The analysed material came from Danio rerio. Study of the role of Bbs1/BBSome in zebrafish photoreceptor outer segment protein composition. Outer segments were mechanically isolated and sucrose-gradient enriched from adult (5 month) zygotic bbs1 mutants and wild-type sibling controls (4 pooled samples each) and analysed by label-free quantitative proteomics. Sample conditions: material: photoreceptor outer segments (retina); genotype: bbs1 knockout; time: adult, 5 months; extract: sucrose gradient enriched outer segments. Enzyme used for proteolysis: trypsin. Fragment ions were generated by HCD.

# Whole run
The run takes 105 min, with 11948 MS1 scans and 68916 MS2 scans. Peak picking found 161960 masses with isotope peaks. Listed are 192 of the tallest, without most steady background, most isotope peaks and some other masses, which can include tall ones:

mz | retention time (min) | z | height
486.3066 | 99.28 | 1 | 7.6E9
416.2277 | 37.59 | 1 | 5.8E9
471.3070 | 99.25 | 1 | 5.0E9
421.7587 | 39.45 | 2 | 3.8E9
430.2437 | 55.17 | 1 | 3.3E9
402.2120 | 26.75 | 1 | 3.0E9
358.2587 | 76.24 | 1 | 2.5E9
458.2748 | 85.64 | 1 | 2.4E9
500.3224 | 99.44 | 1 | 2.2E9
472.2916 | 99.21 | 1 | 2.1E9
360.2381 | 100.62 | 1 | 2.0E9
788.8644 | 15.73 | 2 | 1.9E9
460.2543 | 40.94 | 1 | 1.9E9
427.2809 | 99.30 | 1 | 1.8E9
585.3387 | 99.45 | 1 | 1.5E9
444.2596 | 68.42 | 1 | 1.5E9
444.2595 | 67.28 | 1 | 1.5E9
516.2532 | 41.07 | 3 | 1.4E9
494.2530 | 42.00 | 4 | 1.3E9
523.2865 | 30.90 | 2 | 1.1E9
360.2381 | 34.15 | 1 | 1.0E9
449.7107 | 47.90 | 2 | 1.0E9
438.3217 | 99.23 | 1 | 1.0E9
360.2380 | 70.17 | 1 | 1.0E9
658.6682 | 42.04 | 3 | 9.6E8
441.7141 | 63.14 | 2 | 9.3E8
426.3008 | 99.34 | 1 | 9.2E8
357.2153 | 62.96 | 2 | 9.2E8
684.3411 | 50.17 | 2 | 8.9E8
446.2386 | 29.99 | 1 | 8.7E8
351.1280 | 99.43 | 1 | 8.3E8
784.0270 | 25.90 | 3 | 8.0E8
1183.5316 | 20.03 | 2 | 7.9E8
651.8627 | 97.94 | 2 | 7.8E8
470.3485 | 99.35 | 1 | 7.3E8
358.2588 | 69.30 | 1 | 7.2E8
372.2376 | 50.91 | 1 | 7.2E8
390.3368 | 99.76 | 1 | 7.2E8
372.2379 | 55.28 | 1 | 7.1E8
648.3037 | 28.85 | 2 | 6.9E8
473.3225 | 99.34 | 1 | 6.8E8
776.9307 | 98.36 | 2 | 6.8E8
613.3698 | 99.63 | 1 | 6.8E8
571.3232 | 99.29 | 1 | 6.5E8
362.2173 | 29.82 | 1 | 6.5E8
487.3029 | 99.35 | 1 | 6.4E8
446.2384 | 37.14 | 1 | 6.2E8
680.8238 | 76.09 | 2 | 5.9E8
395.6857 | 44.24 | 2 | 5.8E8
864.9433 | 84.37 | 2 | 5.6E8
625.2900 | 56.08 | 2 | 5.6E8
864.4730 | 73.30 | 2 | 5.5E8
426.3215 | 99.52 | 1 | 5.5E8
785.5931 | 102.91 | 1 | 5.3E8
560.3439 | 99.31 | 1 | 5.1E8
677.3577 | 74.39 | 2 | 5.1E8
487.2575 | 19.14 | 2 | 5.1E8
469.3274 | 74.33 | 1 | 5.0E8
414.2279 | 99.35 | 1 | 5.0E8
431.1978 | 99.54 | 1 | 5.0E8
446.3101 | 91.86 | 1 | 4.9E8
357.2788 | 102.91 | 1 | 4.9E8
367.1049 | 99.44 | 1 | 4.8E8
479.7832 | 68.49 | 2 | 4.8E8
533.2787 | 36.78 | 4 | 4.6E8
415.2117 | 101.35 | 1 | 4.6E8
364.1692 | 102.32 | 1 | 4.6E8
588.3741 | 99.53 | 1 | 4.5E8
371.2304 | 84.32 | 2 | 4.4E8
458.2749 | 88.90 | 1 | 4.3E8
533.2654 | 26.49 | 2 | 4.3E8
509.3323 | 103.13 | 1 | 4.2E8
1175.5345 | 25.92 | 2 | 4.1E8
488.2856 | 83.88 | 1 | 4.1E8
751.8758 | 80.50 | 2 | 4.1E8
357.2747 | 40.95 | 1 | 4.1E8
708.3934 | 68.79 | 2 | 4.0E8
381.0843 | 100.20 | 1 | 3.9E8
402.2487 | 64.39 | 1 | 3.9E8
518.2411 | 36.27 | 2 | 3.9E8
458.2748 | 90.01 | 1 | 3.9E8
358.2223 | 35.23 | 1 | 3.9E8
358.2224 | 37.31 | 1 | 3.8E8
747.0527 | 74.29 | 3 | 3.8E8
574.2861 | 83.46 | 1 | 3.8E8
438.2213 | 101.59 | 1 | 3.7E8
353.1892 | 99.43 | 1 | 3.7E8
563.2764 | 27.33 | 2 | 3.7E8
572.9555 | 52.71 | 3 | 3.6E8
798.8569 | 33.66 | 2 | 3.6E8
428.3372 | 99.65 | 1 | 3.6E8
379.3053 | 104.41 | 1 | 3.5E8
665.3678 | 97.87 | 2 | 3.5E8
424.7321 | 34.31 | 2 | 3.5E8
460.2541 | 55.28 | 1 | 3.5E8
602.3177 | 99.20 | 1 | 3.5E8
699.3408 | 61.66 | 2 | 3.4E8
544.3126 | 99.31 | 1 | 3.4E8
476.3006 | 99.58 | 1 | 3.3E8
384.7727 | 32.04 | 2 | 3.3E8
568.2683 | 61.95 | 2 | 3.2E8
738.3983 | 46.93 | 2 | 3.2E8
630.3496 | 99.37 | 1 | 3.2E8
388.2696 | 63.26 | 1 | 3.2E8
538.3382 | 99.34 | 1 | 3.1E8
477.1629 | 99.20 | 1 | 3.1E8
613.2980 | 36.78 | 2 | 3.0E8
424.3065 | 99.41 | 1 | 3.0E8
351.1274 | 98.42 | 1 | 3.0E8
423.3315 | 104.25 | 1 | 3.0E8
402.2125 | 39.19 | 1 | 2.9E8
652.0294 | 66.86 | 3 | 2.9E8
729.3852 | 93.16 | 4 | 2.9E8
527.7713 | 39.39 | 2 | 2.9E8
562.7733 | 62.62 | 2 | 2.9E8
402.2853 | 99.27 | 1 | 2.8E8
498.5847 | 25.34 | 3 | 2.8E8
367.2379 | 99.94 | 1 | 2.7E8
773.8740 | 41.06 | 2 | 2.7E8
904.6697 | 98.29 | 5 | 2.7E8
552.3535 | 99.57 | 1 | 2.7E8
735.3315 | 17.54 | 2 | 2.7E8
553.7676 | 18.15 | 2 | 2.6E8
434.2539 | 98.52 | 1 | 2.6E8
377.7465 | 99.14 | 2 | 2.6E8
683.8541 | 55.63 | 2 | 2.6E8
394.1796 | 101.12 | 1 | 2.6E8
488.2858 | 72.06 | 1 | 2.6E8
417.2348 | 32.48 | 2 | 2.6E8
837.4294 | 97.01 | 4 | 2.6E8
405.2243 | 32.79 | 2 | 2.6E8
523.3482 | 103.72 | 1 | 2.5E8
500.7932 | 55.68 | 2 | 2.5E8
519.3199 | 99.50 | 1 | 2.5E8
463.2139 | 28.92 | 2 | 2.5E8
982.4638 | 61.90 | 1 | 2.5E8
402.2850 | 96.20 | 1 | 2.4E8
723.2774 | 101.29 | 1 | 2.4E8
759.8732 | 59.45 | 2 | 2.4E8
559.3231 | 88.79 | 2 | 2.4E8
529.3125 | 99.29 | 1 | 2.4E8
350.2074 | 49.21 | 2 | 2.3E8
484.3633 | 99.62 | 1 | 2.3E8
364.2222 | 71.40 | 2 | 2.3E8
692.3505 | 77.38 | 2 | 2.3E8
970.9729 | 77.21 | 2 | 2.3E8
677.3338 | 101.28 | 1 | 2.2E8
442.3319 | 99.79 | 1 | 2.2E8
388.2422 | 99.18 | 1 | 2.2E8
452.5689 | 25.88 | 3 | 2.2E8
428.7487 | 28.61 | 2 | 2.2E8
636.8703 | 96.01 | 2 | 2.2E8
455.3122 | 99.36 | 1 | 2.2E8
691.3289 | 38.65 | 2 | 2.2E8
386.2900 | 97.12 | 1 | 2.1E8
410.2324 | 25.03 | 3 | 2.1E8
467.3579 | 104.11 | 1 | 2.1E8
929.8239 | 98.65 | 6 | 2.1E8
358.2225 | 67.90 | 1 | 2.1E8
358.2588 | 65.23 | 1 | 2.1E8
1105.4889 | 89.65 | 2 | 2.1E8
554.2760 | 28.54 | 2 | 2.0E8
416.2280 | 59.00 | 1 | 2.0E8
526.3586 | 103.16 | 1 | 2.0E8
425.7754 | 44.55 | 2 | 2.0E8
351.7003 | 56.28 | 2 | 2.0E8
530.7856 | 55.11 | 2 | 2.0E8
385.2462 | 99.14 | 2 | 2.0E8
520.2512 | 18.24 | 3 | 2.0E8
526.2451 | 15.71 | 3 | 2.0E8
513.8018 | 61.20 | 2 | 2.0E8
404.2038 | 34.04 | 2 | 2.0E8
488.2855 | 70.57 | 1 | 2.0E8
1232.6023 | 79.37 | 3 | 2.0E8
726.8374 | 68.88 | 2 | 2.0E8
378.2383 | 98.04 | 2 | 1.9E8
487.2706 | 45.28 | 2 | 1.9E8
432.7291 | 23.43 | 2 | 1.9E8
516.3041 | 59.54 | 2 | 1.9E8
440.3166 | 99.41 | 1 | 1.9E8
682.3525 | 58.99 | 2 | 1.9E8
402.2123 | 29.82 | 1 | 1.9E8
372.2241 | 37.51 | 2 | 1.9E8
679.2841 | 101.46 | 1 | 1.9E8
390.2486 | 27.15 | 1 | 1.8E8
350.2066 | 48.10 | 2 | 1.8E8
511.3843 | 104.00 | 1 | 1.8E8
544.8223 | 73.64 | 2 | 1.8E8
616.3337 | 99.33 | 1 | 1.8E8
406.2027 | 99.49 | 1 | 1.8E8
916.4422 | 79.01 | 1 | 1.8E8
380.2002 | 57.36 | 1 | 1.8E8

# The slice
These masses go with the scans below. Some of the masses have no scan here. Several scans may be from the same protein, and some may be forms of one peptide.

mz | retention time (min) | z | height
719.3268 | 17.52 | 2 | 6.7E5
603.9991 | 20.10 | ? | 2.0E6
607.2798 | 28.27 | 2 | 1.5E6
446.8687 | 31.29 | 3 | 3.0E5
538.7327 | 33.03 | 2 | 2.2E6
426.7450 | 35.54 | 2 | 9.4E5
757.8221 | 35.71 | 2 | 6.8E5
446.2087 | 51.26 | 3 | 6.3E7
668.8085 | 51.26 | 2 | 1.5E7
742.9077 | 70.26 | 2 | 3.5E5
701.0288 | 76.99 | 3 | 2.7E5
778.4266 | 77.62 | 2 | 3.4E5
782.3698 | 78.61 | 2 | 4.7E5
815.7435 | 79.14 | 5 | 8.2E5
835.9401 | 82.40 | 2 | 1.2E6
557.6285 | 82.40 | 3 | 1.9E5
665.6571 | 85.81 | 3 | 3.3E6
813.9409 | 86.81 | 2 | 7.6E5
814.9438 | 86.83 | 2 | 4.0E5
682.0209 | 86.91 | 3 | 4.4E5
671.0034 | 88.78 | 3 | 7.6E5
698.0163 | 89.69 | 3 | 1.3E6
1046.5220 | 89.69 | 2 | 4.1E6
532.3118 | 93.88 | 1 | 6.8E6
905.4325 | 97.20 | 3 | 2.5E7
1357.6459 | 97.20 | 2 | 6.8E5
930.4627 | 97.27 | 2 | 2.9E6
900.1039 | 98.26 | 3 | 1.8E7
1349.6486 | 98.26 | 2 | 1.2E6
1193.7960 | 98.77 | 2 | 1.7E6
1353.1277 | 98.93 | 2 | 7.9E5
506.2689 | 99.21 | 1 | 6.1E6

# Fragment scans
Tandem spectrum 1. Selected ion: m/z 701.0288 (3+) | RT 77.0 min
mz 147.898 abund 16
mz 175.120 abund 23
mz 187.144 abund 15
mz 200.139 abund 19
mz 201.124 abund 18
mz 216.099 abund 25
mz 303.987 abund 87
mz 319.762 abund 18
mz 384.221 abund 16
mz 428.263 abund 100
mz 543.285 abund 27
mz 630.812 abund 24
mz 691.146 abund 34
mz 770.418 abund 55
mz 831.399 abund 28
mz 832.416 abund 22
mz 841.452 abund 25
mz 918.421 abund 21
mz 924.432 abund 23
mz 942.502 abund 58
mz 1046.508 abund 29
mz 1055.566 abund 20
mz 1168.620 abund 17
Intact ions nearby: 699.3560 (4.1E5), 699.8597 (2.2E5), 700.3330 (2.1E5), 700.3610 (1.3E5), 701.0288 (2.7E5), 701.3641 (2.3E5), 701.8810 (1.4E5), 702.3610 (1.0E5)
Matched peaks: {"428.263": "y4", "942.502": "y9", "770.418": "y7", "1046.508": "b10", "831.399": "b8", "543.285": "y5", "216.099": "internal SQ", "841.452": "y8", "630.812": "b12++", "175.120": "y1", "918.421": "b9", "1055.566": "y10", "200.139": "b2", "201.124": "internal LS"}
Interpretation: KAC[Carbamidomethyl]ADATLSQITANIDPVGR (almost certain, 99%)
From: Guanine nucleotide-binding protein G(I)/G(S)/G(T) subunit beta-1 (gnb1, Q6PH57)

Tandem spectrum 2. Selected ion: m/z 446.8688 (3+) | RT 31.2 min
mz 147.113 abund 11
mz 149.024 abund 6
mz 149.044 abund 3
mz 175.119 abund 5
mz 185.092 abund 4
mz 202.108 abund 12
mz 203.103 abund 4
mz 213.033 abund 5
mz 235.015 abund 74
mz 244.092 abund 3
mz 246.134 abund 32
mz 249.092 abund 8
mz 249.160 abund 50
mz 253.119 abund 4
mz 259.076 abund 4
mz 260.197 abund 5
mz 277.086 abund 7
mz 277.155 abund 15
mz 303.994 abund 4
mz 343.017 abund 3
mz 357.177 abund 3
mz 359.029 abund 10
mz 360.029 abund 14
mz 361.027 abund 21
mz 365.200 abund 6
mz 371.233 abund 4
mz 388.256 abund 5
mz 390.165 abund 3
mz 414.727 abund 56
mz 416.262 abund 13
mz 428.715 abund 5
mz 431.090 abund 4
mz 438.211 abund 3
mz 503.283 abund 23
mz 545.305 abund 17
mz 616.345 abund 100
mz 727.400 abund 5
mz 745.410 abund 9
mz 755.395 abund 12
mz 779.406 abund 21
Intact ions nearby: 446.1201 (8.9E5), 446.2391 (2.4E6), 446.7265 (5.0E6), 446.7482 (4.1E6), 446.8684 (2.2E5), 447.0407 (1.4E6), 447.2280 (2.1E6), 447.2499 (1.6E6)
Matched peaks: {"249.160": "a2", "277.155": "b2", "175.119": "y1"}
Interpretation: IYAM[Oxidation]HWGSDSR (about even, 60%)
From: a variant or close relative of Guanine nucleotide-binding protein G(I)/G(S)/G(T) subunit beta-1 (gnb1, Q6PH57), if the peptide is right

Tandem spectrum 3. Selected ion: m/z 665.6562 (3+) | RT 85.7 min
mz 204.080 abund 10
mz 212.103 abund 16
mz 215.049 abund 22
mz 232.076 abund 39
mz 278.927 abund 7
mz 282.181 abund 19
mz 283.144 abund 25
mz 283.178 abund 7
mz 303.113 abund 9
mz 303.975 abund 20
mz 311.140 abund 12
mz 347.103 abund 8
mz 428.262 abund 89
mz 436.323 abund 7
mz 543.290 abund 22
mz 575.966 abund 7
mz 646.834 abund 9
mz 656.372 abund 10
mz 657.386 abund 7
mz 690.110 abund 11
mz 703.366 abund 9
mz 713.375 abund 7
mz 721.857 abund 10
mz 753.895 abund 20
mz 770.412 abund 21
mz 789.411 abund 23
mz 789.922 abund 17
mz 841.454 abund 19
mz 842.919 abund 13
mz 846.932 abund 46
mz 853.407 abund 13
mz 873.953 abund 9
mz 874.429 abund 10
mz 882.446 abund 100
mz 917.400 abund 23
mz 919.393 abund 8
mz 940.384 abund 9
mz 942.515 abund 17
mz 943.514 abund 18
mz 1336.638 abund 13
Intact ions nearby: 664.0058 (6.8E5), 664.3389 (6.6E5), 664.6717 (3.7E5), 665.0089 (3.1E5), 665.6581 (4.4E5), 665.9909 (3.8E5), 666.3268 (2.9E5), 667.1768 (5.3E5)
Matched peaks: none
Interpretation: no peptide assigned

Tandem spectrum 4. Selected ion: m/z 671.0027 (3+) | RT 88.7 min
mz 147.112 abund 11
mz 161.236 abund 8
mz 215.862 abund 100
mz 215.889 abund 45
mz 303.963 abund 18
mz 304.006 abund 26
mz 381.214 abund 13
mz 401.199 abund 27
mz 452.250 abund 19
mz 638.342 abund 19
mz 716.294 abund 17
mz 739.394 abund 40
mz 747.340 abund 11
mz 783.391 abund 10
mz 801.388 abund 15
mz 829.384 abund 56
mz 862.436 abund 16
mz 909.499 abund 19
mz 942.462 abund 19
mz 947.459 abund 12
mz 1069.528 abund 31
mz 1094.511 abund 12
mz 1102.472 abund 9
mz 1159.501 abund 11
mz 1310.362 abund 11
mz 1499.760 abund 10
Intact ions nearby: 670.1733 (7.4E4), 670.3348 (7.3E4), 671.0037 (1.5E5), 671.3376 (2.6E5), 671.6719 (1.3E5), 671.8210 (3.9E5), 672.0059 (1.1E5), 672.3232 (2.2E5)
Matched peaks: {"829.384": "b7", "739.394": "y7", "1069.528": "y10", "942.462": "b8", "452.250": "y4", "638.342": "y6", "909.499": "y9", "716.294": "b6", "801.388": "a7", "381.214": "y3", "947.459": "y17-H2O++", "1159.501": "b10", "147.112": "y1"}
Interpretation: VYSHDNIIC[Carbamidomethyl]GITSVAFSK (almost certain, 99%)
From: Guanine nucleotide-binding protein G(I)/G(S)/G(T) subunit beta-1 (gnb1, Q6PH57)

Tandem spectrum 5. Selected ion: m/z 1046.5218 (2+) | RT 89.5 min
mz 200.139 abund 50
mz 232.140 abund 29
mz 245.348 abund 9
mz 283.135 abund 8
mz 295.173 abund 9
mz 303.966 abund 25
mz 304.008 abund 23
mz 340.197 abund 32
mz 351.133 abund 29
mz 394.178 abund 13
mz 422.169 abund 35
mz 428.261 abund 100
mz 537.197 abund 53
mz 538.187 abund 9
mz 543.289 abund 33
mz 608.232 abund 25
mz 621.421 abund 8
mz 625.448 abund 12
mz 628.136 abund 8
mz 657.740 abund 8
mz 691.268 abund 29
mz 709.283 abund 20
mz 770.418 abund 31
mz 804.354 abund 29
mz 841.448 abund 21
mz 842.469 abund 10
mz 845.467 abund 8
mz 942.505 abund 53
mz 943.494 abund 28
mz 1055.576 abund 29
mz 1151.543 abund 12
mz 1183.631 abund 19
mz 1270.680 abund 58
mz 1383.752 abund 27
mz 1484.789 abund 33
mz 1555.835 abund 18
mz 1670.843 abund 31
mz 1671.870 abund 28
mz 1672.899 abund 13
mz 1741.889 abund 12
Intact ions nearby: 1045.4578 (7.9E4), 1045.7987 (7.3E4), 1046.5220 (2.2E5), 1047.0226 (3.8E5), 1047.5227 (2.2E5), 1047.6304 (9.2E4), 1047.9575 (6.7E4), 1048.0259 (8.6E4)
Matched peaks: none
Interpretation: no peptide assigned

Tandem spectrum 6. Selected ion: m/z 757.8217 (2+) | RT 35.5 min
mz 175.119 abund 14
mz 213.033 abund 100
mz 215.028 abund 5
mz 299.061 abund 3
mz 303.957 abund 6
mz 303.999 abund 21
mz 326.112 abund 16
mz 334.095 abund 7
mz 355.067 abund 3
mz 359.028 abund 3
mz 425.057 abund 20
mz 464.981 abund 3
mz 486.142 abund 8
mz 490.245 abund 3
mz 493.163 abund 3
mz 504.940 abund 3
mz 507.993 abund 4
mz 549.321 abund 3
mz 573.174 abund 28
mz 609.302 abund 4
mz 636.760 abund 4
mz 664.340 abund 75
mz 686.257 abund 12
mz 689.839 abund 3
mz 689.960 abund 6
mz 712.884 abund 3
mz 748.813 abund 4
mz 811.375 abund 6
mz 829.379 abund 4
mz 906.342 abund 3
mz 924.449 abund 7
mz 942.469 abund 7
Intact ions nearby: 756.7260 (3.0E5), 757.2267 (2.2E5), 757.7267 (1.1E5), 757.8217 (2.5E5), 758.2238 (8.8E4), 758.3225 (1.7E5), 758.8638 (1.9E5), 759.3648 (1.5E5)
Matched peaks: {"573.174": "y4", "326.112": "y2", "175.119": "y1", "686.257": "y5", "486.142": "y3", "924.449": "b9-H2O", "942.469": "b9", "811.375": "b8-H2O", "609.302": "b6", "636.760": "y11++", "829.379": "b8", "748.813": "precursor-H2O++", "906.342": "y7", "490.245": "b5-H2O"}
Interpretation: ELAGHTGYLSC[Carbamidomethyl]C[Trioxidation]R (highly likely, 90%)
From: Guanine nucleotide-binding protein G(I)/G(S)/G(T) subunit beta-1 (gnb1, Q6PH57)

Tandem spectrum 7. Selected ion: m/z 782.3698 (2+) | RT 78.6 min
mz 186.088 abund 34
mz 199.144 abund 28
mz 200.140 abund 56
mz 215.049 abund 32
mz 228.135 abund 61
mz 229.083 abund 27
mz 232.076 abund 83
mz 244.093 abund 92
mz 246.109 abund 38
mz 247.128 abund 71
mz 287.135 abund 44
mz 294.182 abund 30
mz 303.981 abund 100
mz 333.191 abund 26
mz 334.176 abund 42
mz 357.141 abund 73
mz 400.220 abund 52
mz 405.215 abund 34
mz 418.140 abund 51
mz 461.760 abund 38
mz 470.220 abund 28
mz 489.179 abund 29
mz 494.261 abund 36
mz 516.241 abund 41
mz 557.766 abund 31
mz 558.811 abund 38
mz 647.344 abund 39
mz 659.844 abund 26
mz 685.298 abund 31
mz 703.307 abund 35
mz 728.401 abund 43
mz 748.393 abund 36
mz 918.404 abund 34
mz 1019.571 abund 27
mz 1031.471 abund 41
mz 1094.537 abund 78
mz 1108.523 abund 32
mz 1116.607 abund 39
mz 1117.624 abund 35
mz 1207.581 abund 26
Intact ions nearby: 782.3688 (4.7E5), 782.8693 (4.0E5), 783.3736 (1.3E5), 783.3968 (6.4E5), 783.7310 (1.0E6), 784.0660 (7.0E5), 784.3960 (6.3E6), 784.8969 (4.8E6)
Matched peaks: {"232.076": "b2", "247.128": "y2", "400.220": "internal ITAN", "418.140": "b4", "287.135": "internal TAN", "1031.471": "b10", "703.307": "b7", "918.404": "b9", "685.298": "b7-H2O", "489.179": "b5"}
Interpretation: AC[Carbamidomethyl]ADATLSQITANID (almost certain, 99%)
From: Guanine nucleotide-binding protein G(I)/G(S)/G(T) subunit beta-1 (gnb1, Q6PH57)

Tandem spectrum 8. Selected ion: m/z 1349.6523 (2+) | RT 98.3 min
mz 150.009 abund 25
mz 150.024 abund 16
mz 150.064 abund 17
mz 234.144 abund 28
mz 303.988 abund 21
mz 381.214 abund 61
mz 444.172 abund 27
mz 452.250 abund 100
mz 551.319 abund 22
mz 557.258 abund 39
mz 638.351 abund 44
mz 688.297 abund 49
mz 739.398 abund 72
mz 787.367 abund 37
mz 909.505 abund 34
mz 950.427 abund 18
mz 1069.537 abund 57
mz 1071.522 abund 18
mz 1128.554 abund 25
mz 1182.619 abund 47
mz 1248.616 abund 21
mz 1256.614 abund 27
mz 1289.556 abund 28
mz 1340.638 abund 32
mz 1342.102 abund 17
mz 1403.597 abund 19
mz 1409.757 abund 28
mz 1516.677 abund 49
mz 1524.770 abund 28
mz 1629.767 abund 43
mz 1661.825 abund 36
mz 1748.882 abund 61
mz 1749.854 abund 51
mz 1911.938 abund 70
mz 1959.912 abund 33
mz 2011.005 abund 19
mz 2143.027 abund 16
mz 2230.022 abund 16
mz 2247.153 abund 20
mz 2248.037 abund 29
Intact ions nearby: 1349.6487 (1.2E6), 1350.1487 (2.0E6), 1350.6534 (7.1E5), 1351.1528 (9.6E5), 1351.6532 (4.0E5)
Relative to scan 4, the neutral mass is about 687.30 Da heavier. Recurring here: that scan's y3, y4, y6, y7, y9 and y10. Moved by the same mass: that scan's b6 to 1403.597 (b12 here), b7 to 1516.677 (b13 here), b8 to 1629.767 (b14 here).
Matched peaks: {"452.250": "y4", "739.398": "y7", "1911.938": "y17", "381.214": "y3", "1748.882": "y16", "1069.537": "y10", "1516.677": "b13", "688.297": "b6", "1182.619": "y11", "638.351": "y6", "1629.767": "b14", "557.258": "b5", "787.367": "b7", "1661.825": "y15", "909.505": "y9", "1959.912": "b17", "1340.638": "precursor-H2O++", "1289.556": "b11", "234.144": "y2", "1409.757": "y13", "1524.770": "y14", "444.172": "b4", "1256.614": "y22++", "551.319": "y5", "1403.597": "b12", "2011.005": "y18", "1071.522": "y19++", "950.427": "b8", "2230.022": "b20-NH3"}
Interpretation: ADQELMVYSHDNIIC[Carbamidomethyl]GITSVAFSK (almost certain, 99%)
From: Guanine nucleotide-binding protein G(I)/G(S)/G(T) subunit beta-1 (gnb1, Q6PH57)

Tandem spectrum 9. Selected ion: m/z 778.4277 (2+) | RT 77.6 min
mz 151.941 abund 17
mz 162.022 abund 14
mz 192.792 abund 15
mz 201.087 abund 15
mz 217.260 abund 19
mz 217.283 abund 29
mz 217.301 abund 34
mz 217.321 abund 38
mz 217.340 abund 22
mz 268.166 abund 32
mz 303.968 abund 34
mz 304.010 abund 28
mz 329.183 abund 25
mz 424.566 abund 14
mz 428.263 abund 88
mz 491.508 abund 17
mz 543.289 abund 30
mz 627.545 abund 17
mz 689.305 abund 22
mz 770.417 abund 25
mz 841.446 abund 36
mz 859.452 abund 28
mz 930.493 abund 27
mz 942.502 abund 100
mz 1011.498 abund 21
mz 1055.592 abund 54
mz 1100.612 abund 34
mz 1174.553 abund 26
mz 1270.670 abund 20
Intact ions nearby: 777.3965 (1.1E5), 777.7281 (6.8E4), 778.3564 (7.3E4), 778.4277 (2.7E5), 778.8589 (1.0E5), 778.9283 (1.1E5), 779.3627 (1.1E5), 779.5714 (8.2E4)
Against scan 1, the neutral mass is about 545.22 Da lighter. The peaks in common include that scan's y4, y5, y7, y8 and y9.
Matched peaks: {"942.502": "y9", "428.263": "y4", "1055.592": "y10", "841.446": "y8", "268.166": "b3-H2O", "543.289": "y5", "329.183": "internal LSQ", "770.417": "y7", "1270.670": "y12"}
Interpretation: ATLSQITANIDPVGR (almost certain, 99%)
From: Guanine nucleotide-binding protein G(I)/G(S)/G(T) subunit beta-1 (gnb1, Q6PH57)

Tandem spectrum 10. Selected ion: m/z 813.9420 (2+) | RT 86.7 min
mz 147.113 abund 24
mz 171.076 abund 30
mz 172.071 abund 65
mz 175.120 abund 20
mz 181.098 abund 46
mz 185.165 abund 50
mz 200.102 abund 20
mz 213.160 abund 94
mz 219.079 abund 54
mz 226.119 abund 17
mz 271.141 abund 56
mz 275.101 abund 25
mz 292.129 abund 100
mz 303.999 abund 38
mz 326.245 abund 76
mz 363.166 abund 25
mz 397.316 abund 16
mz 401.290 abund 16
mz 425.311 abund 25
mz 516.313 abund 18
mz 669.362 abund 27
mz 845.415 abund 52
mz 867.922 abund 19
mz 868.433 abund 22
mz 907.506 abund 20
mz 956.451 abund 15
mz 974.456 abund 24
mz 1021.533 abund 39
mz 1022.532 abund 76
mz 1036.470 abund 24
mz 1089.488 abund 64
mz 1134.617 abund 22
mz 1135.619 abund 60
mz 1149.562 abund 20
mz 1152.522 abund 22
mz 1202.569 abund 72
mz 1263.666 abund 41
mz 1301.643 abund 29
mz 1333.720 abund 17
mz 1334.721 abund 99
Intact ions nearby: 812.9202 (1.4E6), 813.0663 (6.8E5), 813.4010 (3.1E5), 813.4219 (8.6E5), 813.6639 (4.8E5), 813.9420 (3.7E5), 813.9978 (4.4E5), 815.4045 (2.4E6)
Matched peaks: {"213.160": "b2", "326.245": "b3", "1202.569": "y10", "1089.488": "y9", "845.415": "y7", "185.165": "a2", "1301.643": "y11", "425.311": "b4", "147.113": "y1", "974.456": "y8", "397.316": "a4", "956.451": "y8-H2O"}
Interpretation: VLLVIDEPQTDWAK (almost certain, 99%)
From: Synapsin-3 (syn3, A0AB13A795)

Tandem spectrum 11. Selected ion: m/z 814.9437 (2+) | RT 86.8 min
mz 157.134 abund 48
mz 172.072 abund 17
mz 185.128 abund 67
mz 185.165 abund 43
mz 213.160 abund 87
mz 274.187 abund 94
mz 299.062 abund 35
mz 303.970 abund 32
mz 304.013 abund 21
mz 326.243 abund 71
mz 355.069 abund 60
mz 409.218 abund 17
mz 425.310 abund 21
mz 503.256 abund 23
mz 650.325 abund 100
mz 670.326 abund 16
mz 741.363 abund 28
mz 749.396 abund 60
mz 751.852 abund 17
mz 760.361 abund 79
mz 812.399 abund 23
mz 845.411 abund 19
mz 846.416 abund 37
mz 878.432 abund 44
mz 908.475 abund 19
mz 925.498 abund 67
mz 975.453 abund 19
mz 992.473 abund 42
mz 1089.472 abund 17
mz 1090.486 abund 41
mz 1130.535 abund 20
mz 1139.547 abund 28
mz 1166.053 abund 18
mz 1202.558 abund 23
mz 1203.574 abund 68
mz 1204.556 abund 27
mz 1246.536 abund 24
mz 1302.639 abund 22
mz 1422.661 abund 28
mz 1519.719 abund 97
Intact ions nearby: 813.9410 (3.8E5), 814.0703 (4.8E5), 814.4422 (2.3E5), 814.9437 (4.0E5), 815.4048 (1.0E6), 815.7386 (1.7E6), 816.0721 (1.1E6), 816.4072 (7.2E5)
Matched peaks: {"213.160": "b2", "326.243": "b3", "185.165": "a2", "846.416": "y7 isotope", "1202.558": "y10", "425.310": "b4", "845.411": "y7", "1089.472": "y9"}
Interpretation: VLLVIDEPQTDWAK as its M+2 isotope (highly likely, 85%)
From: Synapsin-3 (syn3, A0AB13A795)

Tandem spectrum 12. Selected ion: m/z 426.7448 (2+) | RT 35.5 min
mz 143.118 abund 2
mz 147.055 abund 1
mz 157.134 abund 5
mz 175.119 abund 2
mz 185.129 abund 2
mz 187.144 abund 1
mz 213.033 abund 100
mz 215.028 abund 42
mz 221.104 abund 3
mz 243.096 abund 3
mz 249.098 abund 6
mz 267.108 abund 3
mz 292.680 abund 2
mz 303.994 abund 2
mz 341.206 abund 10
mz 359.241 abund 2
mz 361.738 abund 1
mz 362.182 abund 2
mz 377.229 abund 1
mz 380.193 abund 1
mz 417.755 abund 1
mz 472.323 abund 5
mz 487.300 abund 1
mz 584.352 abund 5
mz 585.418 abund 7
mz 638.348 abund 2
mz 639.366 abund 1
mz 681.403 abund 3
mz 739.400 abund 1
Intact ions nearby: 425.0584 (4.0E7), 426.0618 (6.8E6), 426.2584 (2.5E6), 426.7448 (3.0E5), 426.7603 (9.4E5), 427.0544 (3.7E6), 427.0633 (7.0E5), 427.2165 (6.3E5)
Matched peaks: {"638.348": "y6", "739.400": "y7", "187.144": "a2"}
Interpretation: ITSVAFSK (more likely than not, 65%)
From: Guanine nucleotide-binding protein G(I)/G(S)/G(T) subunit beta-1 (gnb1, Q6PH57), if the peptide is right

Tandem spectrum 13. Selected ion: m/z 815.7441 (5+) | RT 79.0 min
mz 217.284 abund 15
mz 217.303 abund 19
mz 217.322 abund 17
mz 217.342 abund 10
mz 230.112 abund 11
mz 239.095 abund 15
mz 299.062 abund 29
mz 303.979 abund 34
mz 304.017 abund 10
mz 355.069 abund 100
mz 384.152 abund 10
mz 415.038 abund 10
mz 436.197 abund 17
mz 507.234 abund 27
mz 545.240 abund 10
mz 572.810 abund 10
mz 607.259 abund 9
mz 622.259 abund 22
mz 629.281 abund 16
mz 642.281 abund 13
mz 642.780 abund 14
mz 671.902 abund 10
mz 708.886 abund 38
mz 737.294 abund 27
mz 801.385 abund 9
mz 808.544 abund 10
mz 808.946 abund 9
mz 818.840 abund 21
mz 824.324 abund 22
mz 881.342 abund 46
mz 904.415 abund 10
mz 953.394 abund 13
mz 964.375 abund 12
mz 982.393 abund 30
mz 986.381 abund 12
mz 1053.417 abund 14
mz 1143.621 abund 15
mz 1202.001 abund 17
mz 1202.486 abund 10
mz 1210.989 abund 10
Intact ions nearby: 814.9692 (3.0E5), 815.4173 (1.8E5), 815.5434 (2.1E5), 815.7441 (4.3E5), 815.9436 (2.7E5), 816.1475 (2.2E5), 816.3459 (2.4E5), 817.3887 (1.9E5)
Matched peaks: {"881.342": "y8", "982.393": "y9", "507.234": "y4", "737.294": "y6", "622.259": "y5", "824.324": "y7", "436.197": "y3", "1053.417": "y10", "964.375": "y9-H2O", "230.112": "internal ATG"}
Interpretation: DSMC[Carbamidomethyl]RQTFTGHESDINAAC[Carbamidomethyl]FFPSGSAFATGSDDATC[Carbamidomethyl]R (about even, 60%)
From: a variant or close relative of Guanine nucleotide-binding protein G(I)/G(S)/G(T) subunit beta-1 (gnb1, Q6PH57), if the peptide is right

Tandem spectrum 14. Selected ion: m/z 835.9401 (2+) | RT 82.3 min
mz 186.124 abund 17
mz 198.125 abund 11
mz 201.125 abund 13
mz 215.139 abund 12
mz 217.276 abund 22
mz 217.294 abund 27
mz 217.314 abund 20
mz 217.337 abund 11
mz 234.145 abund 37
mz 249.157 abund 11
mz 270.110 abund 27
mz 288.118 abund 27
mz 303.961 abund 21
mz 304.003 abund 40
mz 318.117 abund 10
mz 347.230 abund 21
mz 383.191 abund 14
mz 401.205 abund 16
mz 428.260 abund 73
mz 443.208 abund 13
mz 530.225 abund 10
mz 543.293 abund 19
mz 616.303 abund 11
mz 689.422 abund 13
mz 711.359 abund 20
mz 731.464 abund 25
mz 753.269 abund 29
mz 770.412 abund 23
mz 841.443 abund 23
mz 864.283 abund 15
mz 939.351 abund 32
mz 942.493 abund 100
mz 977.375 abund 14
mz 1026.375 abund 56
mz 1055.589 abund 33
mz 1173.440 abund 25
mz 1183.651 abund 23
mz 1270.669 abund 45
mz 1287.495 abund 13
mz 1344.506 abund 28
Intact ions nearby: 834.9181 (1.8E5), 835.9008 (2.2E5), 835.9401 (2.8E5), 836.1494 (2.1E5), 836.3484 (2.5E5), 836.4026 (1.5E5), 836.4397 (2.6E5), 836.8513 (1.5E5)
Compared with scan 9, this peptide measures about 115.02 Da heavier. The peaks in common include scan 9's y4, y5, y7, y8, y9, y10 and y12.
Matched peaks: {"942.493": "y9", "428.260": "y4", "1270.669": "y12", "1055.589": "y10", "288.118": "b3", "270.110": "b3-H2O", "1183.651": "y11", "841.443": "y8", "770.412": "y7", "711.359": "b7-H2O", "543.293": "y5", "401.205": "b4", "383.191": "b4-H2O", "215.139": "internal TL", "616.303": "b6"}
Interpretation: DATLSQITANIDPVGR (almost certain, 99%)
From: Guanine nucleotide-binding protein G(I)/G(S)/G(T) subunit beta-1 (gnb1, Q6PH57)

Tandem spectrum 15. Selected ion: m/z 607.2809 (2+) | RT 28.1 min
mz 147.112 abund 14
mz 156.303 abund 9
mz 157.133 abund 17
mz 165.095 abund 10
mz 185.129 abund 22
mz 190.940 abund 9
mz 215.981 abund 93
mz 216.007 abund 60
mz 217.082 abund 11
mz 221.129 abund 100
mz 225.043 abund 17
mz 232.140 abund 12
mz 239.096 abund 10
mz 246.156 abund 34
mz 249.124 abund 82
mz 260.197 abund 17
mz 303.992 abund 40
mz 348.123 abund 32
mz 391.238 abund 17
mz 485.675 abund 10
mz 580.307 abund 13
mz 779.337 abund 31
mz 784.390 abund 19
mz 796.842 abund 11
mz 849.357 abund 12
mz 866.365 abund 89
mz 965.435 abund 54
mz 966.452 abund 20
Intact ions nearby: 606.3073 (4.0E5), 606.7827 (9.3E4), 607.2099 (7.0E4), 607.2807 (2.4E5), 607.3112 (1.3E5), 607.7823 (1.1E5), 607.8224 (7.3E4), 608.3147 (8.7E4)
Matched peaks: {"221.129": "a2", "866.365": "y9", "249.124": "b2", "965.435": "y10", "779.337": "y8", "147.112": "y1"}
Interpretation: TFVSGAC[Carbamidomethyl]DASAK (highly likely, 85%)
From: a variant or close relative of Guanine nucleotide-binding protein G(I)/G(S)/G(T) subunit beta-1 (gnb1, Q6PH57)

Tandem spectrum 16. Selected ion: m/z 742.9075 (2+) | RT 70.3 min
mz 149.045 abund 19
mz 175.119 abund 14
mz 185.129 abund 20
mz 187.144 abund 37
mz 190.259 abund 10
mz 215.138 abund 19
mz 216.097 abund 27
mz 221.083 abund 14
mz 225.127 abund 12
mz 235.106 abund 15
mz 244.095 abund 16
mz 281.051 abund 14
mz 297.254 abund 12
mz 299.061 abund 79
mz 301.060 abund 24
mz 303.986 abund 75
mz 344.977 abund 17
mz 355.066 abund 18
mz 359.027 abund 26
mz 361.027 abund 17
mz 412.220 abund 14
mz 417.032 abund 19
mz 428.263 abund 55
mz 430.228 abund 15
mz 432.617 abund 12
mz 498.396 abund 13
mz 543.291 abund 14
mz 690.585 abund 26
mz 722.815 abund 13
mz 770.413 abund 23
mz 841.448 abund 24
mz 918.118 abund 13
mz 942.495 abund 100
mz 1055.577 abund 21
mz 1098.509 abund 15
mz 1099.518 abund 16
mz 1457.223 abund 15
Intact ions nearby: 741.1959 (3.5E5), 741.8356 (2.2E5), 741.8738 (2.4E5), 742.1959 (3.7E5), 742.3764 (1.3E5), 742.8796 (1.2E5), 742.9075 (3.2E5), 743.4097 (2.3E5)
Relative to scan 9, the neutral mass is about 71.04 Da lighter. The peaks in common include that scan's y4, y5, y7, y8, y9 and y10.
Matched peaks: {"942.495": "y9", "428.263": "y4", "187.144": "a2", "841.448": "y8", "770.413": "y7", "1055.577": "y10", "215.138": "b2", "430.228": "b4", "543.291": "y5", "175.119": "y1", "412.220": "b4-H2O"}
Interpretation: TLSQITANIDPVGR (almost certain, 99%)
From: Guanine nucleotide-binding protein G(I)/G(S)/G(T) subunit beta-1 (gnb1, Q6PH57)

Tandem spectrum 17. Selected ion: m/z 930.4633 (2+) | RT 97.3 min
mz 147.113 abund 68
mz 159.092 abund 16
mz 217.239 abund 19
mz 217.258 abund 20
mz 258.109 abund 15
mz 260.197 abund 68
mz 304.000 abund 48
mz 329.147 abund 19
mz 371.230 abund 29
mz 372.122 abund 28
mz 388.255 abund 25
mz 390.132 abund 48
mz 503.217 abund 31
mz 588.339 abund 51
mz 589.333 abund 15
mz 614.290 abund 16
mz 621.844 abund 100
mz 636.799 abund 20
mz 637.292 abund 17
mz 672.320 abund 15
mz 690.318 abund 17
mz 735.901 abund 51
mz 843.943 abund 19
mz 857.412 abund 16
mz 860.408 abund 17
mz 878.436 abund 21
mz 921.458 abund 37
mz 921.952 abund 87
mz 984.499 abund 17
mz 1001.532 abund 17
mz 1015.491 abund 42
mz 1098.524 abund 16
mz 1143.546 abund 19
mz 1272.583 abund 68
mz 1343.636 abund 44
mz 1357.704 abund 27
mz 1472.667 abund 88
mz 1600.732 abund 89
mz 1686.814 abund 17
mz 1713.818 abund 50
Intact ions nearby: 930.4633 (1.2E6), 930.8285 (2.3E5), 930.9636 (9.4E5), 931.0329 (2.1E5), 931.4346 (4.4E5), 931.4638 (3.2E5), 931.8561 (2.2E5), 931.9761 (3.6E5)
Matched peaks: {"621.844": "y10++", "1600.732": "b13", "1472.667": "b12", "921.952": "precursor-NH3++", "147.113": "y1", "1272.583": "b10", "260.197": "y2", "588.339": "y5", "735.901": "y12++", "1713.818": "b14", "390.132": "b3", "1343.636": "b11", "1015.491": "b8", "921.458": "precursor-H2O++", "503.217": "b4", "371.230": "y3-NH3", "372.122": "b3-H2O", "1357.704": "y11", "388.255": "y3", "636.799": "b10++", "1143.546": "b9", "843.943": "y14++", "329.147": "internal QEA", "1001.532": "y8", "984.499": "y8-NH3", "857.412": "b14++", "672.320": "b11++", "258.109": "internal QE"}
Interpretation: [Acetyl]-MSELDQLRQEAEQLK (almost certain, 99%)
From: Guanine nucleotide-binding protein G(I)/G(S)/G(T) subunit beta-1 (gnb1, Q6PH57)

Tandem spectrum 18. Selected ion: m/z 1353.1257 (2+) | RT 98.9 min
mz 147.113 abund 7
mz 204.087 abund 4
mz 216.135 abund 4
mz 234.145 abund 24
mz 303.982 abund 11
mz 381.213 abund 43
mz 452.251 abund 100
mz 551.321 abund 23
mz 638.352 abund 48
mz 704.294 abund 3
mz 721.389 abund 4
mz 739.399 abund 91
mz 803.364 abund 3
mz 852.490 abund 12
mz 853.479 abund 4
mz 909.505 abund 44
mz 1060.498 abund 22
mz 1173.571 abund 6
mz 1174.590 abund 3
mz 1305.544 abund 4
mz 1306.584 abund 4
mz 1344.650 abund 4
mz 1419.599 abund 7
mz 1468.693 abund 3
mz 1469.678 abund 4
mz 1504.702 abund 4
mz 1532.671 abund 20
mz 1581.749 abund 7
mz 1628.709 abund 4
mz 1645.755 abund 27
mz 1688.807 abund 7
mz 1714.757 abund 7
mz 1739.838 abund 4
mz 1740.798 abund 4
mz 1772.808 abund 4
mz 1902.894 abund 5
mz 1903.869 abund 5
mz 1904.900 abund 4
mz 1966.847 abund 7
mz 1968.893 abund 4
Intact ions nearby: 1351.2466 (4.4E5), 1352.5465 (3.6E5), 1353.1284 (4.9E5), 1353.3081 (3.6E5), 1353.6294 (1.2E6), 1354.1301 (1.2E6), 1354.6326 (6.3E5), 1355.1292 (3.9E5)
Against scan 8, the neutral mass is about 6.95 Da heavier. Recurring here: scan 8's y2, y3, y4, y5, y6, y7 and y9. Moved by the same mass: scan 8's b17 to 1966.847.
Matched peaks: {"452.251": "y4", "739.399": "y7", "638.352": "y6", "909.505": "y9", "381.213": "y3", "1645.755": "b14", "234.145": "y2", "551.321": "y5", "1060.498": "y10", "1532.671": "b13", "852.490": "y8", "1966.847": "b17", "1419.599": "b12", "147.113": "y1", "1581.749": "b14-CH4SO", "1902.894": "y17", "1305.544": "b11", "721.389": "y7-H2O", "216.135": "y2-H2O", "1739.838": "y16", "704.294": "b6", "803.364": "b7"}
Interpretation: ADQELM[Oxidation]VYSHDNIIC[Trioxidation]GITSVAFSK (highly likely, 90%)
From: Guanine nucleotide-binding protein G(I)/G(S)/G(T) subunit beta-1 (gnb1, Q6PH57)

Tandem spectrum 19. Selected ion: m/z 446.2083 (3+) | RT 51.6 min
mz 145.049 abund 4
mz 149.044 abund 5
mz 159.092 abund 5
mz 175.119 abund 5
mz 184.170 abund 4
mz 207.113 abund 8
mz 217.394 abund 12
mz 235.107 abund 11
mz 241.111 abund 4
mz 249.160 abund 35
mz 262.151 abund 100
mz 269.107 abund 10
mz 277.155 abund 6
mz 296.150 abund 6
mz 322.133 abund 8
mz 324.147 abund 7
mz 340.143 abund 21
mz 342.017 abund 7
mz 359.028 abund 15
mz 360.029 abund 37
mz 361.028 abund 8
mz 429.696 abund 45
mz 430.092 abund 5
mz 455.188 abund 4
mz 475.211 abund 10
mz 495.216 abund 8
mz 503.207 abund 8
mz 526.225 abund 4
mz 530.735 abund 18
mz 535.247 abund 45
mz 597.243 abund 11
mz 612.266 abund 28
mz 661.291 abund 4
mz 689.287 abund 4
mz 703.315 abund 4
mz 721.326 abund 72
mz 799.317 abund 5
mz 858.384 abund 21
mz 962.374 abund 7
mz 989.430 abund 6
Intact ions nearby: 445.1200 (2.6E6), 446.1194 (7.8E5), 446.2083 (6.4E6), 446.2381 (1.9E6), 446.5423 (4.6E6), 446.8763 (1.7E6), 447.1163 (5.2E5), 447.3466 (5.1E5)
Matched peaks: {"262.151": "y2", "721.326": "y6", "429.696": "y7++", "535.247": "y5", "249.160": "a2", "612.266": "y10++", "340.143": "internal AMH", "858.384": "y7", "530.735": "y9++", "235.107": "internal YA", "269.107": "internal MH", "495.216": "y8++", "503.207": "internal YAMH", "207.113": "internal YA-CO", "324.147": "internal HW", "296.150": "internal HW-CO", "277.155": "b2", "989.430": "y8", "159.092": "imm. W", "175.119": "y1", "455.188": "internal MHW", "241.111": "internal MH-CO", "526.225": "internal AMHW", "703.315": "y6-H2O"}
Interpretation: IYAMHWGTDSR (almost certain, 99%)
From: Guanine nucleotide-binding protein G(I)/G(S)/G(T) subunit beta-1 (gnb1, Q6PH57)

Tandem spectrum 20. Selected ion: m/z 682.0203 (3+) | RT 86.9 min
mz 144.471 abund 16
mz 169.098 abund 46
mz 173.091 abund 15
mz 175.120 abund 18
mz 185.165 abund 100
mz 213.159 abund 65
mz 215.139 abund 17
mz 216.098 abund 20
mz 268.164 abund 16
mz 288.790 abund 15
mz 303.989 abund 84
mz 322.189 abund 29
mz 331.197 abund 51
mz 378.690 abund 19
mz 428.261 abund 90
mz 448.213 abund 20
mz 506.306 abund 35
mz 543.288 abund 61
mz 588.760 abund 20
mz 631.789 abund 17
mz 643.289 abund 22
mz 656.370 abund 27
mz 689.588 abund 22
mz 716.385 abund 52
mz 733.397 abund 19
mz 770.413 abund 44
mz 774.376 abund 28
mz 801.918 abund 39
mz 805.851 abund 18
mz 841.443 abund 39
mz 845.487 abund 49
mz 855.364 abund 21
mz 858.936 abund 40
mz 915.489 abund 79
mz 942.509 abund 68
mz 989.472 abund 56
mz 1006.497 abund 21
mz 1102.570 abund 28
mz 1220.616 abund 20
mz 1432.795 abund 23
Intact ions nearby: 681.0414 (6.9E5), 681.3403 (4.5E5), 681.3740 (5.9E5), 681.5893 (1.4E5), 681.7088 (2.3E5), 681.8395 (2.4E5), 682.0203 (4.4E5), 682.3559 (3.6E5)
Against scan 1, the neutral mass is about 57.03 Da lighter. Recurring here: scan 1's y1, y4, y5, y7, y8 and y9. Moved by the same mass: that scan's b8 to 774.376, b10 to 989.472.
Matched peaks: {"428.261": "y4", "942.509": "y9", "543.288": "y5", "989.472": "b10", "770.413": "y7", "841.443": "y8", "1102.570": "b11", "774.376": "b8", "656.370": "y6", "643.289": "b7-H2O", "378.690": "b8-H2O++", "175.120": "y1"}
Interpretation: KACADATLSQITANIDPVGR (highly likely, 90%)
From: Guanine nucleotide-binding protein G(I)/G(S)/G(T) subunit beta-1 (gnb1, Q6PH57)

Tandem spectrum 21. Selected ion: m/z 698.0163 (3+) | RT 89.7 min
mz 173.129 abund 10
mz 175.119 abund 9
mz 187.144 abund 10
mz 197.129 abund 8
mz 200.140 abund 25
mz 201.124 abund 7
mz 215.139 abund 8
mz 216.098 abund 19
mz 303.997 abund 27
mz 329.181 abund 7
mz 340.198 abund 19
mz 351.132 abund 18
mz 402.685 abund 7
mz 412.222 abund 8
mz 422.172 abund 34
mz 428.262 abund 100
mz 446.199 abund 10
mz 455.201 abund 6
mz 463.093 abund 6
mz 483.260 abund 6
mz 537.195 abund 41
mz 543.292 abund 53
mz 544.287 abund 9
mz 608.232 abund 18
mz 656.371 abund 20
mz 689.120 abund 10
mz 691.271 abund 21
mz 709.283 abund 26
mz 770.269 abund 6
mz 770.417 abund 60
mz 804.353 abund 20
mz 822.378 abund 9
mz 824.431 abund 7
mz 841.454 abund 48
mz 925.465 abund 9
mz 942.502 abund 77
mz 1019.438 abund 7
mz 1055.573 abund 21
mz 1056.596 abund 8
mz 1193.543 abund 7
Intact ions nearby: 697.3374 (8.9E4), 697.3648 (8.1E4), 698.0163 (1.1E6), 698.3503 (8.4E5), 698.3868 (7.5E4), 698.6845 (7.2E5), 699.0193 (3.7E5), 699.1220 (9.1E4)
Relative to scan 1, the neutral mass is about 9.04 Da lighter. The peaks in common include scan 1's b2, y1, y4, y5, y7, y8, y9 and y10. Moved by the same mass: scan 1's b8 to 822.378.
Matched peaks: {"428.262": "y4", "942.502": "y9", "770.417": "y7", "543.292": "y5", "841.454": "y8", "537.195": "b5", "422.172": "b4", "709.283": "b7", "200.140": "b2", "691.271": "b7-H2O", "1055.573": "y10", "804.353": "b8-H2O", "656.371": "y6", "216.098": "internal SQ", "351.132": "b3", "608.232": "b6", "446.199": "b9-H2O++", "173.129": "internal LS-CO", "187.144": "internal TL-CO", "925.465": "y9-NH3", "175.119": "y1", "822.378": "b8", "215.139": "internal TL", "197.129": "internal PV", "412.222": "y8-H2O++", "201.124": "internal LS", "1019.438": "b10-H2O", "402.685": "b8-H2O++", "824.431": "y8-NH3", "329.181": "internal LSQ", "455.201": "b9++"}
Interpretation: KAC[Trioxidation]ADATLSQITANIDPVGR (highly likely, 85%)
From: Guanine nucleotide-binding protein G(I)/G(S)/G(T) subunit beta-1 (gnb1, Q6PH57)

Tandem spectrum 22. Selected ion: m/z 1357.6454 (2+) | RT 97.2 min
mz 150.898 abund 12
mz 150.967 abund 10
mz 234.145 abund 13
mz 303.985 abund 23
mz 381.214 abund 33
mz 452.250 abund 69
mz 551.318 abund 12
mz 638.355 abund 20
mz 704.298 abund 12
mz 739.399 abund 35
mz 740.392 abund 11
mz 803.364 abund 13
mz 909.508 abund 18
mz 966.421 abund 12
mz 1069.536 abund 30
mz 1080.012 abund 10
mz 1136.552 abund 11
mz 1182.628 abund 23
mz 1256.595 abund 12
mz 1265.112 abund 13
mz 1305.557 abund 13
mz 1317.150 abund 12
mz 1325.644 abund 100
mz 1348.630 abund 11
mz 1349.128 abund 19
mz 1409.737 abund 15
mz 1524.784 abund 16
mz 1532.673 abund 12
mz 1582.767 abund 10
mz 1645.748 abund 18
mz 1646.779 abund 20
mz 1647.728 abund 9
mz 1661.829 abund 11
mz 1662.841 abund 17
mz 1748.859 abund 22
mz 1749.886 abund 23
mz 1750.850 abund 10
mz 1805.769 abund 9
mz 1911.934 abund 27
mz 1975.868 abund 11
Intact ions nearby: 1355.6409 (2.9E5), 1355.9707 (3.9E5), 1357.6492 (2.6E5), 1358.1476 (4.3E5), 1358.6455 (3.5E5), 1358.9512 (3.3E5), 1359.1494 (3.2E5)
Against scan 18, this peptide measures about 9.04 Da heavier. Shared peaks include that scan's b14, y2, y3, y4, y5, y6, y7 and y9. Shifted by that mass: that scan's b17 to 1975.868, y10 to 1069.536, y16 to 1748.859, y17 to 1911.934.
Matched peaks: {"1325.644": "precursor-CH4SO++", "452.250": "y4", "739.399": "y7", "381.214": "y3", "1069.536": "y10", "1911.934": "y17", "1182.628": "y11", "1748.859": "y16", "638.355": "y6", "1349.128": "precursor-NH3++", "1645.748": "b14", "909.508": "y9", "1662.841": "y15 isotope", "1524.784": "y14", "1409.737": "y13", "803.364": "b7", "1305.557": "b11", "234.145": "y2", "1532.673": "b13", "551.318": "y5", "704.298": "b6", "966.421": "b8", "1975.868": "b17", "1661.829": "y15", "1348.630": "precursor-H2O++", "1805.769": "b15"}
Interpretation: ADQELM[Oxidation]VYSHDNIIC[Carbamidomethyl]GITSVAFSK (almost certain, 99%)
From: Guanine nucleotide-binding protein G(I)/G(S)/G(T) subunit beta-1 (gnb1, Q6PH57)

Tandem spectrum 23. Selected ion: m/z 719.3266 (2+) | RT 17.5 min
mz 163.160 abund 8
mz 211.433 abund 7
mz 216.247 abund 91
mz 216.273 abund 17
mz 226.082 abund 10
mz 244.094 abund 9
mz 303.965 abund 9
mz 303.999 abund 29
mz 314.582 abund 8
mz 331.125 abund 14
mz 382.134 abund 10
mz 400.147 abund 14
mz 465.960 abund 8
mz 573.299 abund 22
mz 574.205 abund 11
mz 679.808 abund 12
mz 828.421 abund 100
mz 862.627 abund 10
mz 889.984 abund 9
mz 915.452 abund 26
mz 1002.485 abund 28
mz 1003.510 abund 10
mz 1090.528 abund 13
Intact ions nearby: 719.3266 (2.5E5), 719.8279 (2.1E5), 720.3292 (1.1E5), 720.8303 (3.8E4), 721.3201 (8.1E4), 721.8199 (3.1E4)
Matched peaks: {"828.421": "y8", "1002.485": "y10", "915.452": "y9", "573.299": "y5", "331.125": "b4-H2O", "244.094": "b3-H2O"}
Interpretation: SSSSSSSPASPATER (highly likely, 90%)
From: Synapsin-3 (syn3, A0AB13A795)

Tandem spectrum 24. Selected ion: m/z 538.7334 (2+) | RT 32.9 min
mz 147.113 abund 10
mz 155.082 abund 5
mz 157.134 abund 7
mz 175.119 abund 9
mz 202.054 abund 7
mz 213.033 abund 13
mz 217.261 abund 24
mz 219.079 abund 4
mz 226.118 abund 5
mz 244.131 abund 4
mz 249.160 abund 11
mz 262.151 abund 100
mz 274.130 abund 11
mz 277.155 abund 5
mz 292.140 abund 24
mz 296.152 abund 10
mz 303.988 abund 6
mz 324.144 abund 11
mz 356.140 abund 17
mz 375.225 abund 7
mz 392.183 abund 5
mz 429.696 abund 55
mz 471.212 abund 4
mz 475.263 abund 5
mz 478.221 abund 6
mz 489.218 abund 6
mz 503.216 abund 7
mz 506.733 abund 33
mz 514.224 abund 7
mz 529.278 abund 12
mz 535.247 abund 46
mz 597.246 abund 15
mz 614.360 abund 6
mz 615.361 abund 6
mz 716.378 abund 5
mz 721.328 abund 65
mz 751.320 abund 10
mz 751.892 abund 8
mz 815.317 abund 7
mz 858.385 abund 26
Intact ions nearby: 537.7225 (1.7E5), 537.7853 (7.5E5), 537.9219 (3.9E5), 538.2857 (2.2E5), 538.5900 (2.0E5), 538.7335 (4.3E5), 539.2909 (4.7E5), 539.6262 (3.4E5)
Relative to scan 19, this peptide measures about 260.15 Da lighter. The peaks in common include scan 19's y1, y2, y5, y6, y7 and y7++.
Matched peaks: {"262.151": "y2", "721.328": "y6", "429.696": "y7++", "535.247": "y5", "506.733": "precursor-CH4SO++", "858.385": "y7", "292.140": "b3-CH4SO", "356.140": "b3", "324.144": "internal HW", "296.152": "internal HW-CO", "751.320": "b7-CH4SO", "175.119": "y1", "815.317": "b7", "503.216": "y8++", "478.221": "y4", "155.082": "b2-CH4SO", "219.079": "b2", "471.212": "y8-CH4SO++"}
Interpretation: AM[Oxidation]HWGTDSR (almost certain, 99%)
From: Guanine nucleotide-binding protein G(I)/G(S)/G(T) subunit beta-1 (gnb1, Q6PH57)

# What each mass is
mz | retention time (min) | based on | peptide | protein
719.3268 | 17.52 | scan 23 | SSSSSSSPASPATER | syn3
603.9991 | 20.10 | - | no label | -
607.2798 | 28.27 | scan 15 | TFVSGAC[Carbamidomethyl]DASAK | a variant or close relative of gnb1
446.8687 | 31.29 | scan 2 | IYAM[Oxidation]HWGSDSR (uncertain) | a variant or close relative of gnb1, if the peptide is right
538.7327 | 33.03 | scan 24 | AM[Oxidation]HWGTDSR | gnb1
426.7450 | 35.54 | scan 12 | ITSVAFSK (uncertain) | gnb1, if the peptide is right
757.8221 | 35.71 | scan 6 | ELAGHTGYLSC[Carbamidomethyl]C[Trioxidation]R | gnb1
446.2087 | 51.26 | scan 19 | IYAMHWGTDSR | gnb1
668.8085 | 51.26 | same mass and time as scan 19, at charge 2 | IYAMHWGTDSR | gnb1
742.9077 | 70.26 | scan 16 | TLSQITANIDPVGR | gnb1
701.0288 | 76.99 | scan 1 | KAC[Carbamidomethyl]ADATLSQITANIDPVGR | gnb1
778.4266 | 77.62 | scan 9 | ATLSQITANIDPVGR | gnb1
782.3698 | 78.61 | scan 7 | AC[Carbamidomethyl]ADATLSQITANID | gnb1
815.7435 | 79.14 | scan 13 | DSMC[Carbamidomethyl]RQTFTGHESDINAAC[Carbamidomethyl]FFPSGSAFATGSDDATC[Carbamidomethyl]R (uncertain) | a variant or close relative of gnb1, if the peptide is right
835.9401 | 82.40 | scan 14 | DATLSQITANIDPVGR | gnb1
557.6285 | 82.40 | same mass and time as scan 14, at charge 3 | DATLSQITANIDPVGR | gnb1
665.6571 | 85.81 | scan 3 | no label | -
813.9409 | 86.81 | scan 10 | VLLVIDEPQTDWAK | syn3
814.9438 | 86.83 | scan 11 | VLLVIDEPQTDWAK as its M+2 isotope | syn3
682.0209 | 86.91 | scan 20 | KACADATLSQITANIDPVGR | gnb1
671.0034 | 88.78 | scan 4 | VYSHDNIIC[Carbamidomethyl]GITSVAFSK | gnb1
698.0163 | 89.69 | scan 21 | KAC[Trioxidation]ADATLSQITANIDPVGR | gnb1
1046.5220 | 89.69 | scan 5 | no label | -
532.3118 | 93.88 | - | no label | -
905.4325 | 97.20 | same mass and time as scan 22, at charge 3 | ADQELM[Oxidation]VYSHDNIIC[Carbamidomethyl]GITSVAFSK | gnb1
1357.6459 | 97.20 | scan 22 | ADQELM[Oxidation]VYSHDNIIC[Carbamidomethyl]GITSVAFSK | gnb1
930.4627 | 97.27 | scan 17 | [Acetyl]-MSELDQLRQEAEQLK | gnb1
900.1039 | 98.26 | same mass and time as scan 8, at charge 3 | ADQELMVYSHDNIIC[Carbamidomethyl]GITSVAFSK | gnb1
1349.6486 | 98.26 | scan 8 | ADQELMVYSHDNIIC[Carbamidomethyl]GITSVAFSK | gnb1
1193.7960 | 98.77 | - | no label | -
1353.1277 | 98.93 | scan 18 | ADQELM[Oxidation]VYSHDNIIC[Trioxidation]GITSVAFSK | gnb1
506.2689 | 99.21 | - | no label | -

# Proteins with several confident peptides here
- Scans 1, 4, 6, 7, 8, 9, 14, 15, 16, 17, 18, 19, 20, 21, 22 and 24: 12 peptides of Guanine nucleotide-binding protein G(I)/G(S)/G(T) subunit beta-1 (gnb1, Q6PH57) or of its close relatives. Scans 2, 12 and 13 may belong here too.
- Scans 10, 11 and 23: 2 peptides of Synapsin-3 (syn3, A0AB13A795). These scans cover residues 28-42 and 116-129 of its 530 residues.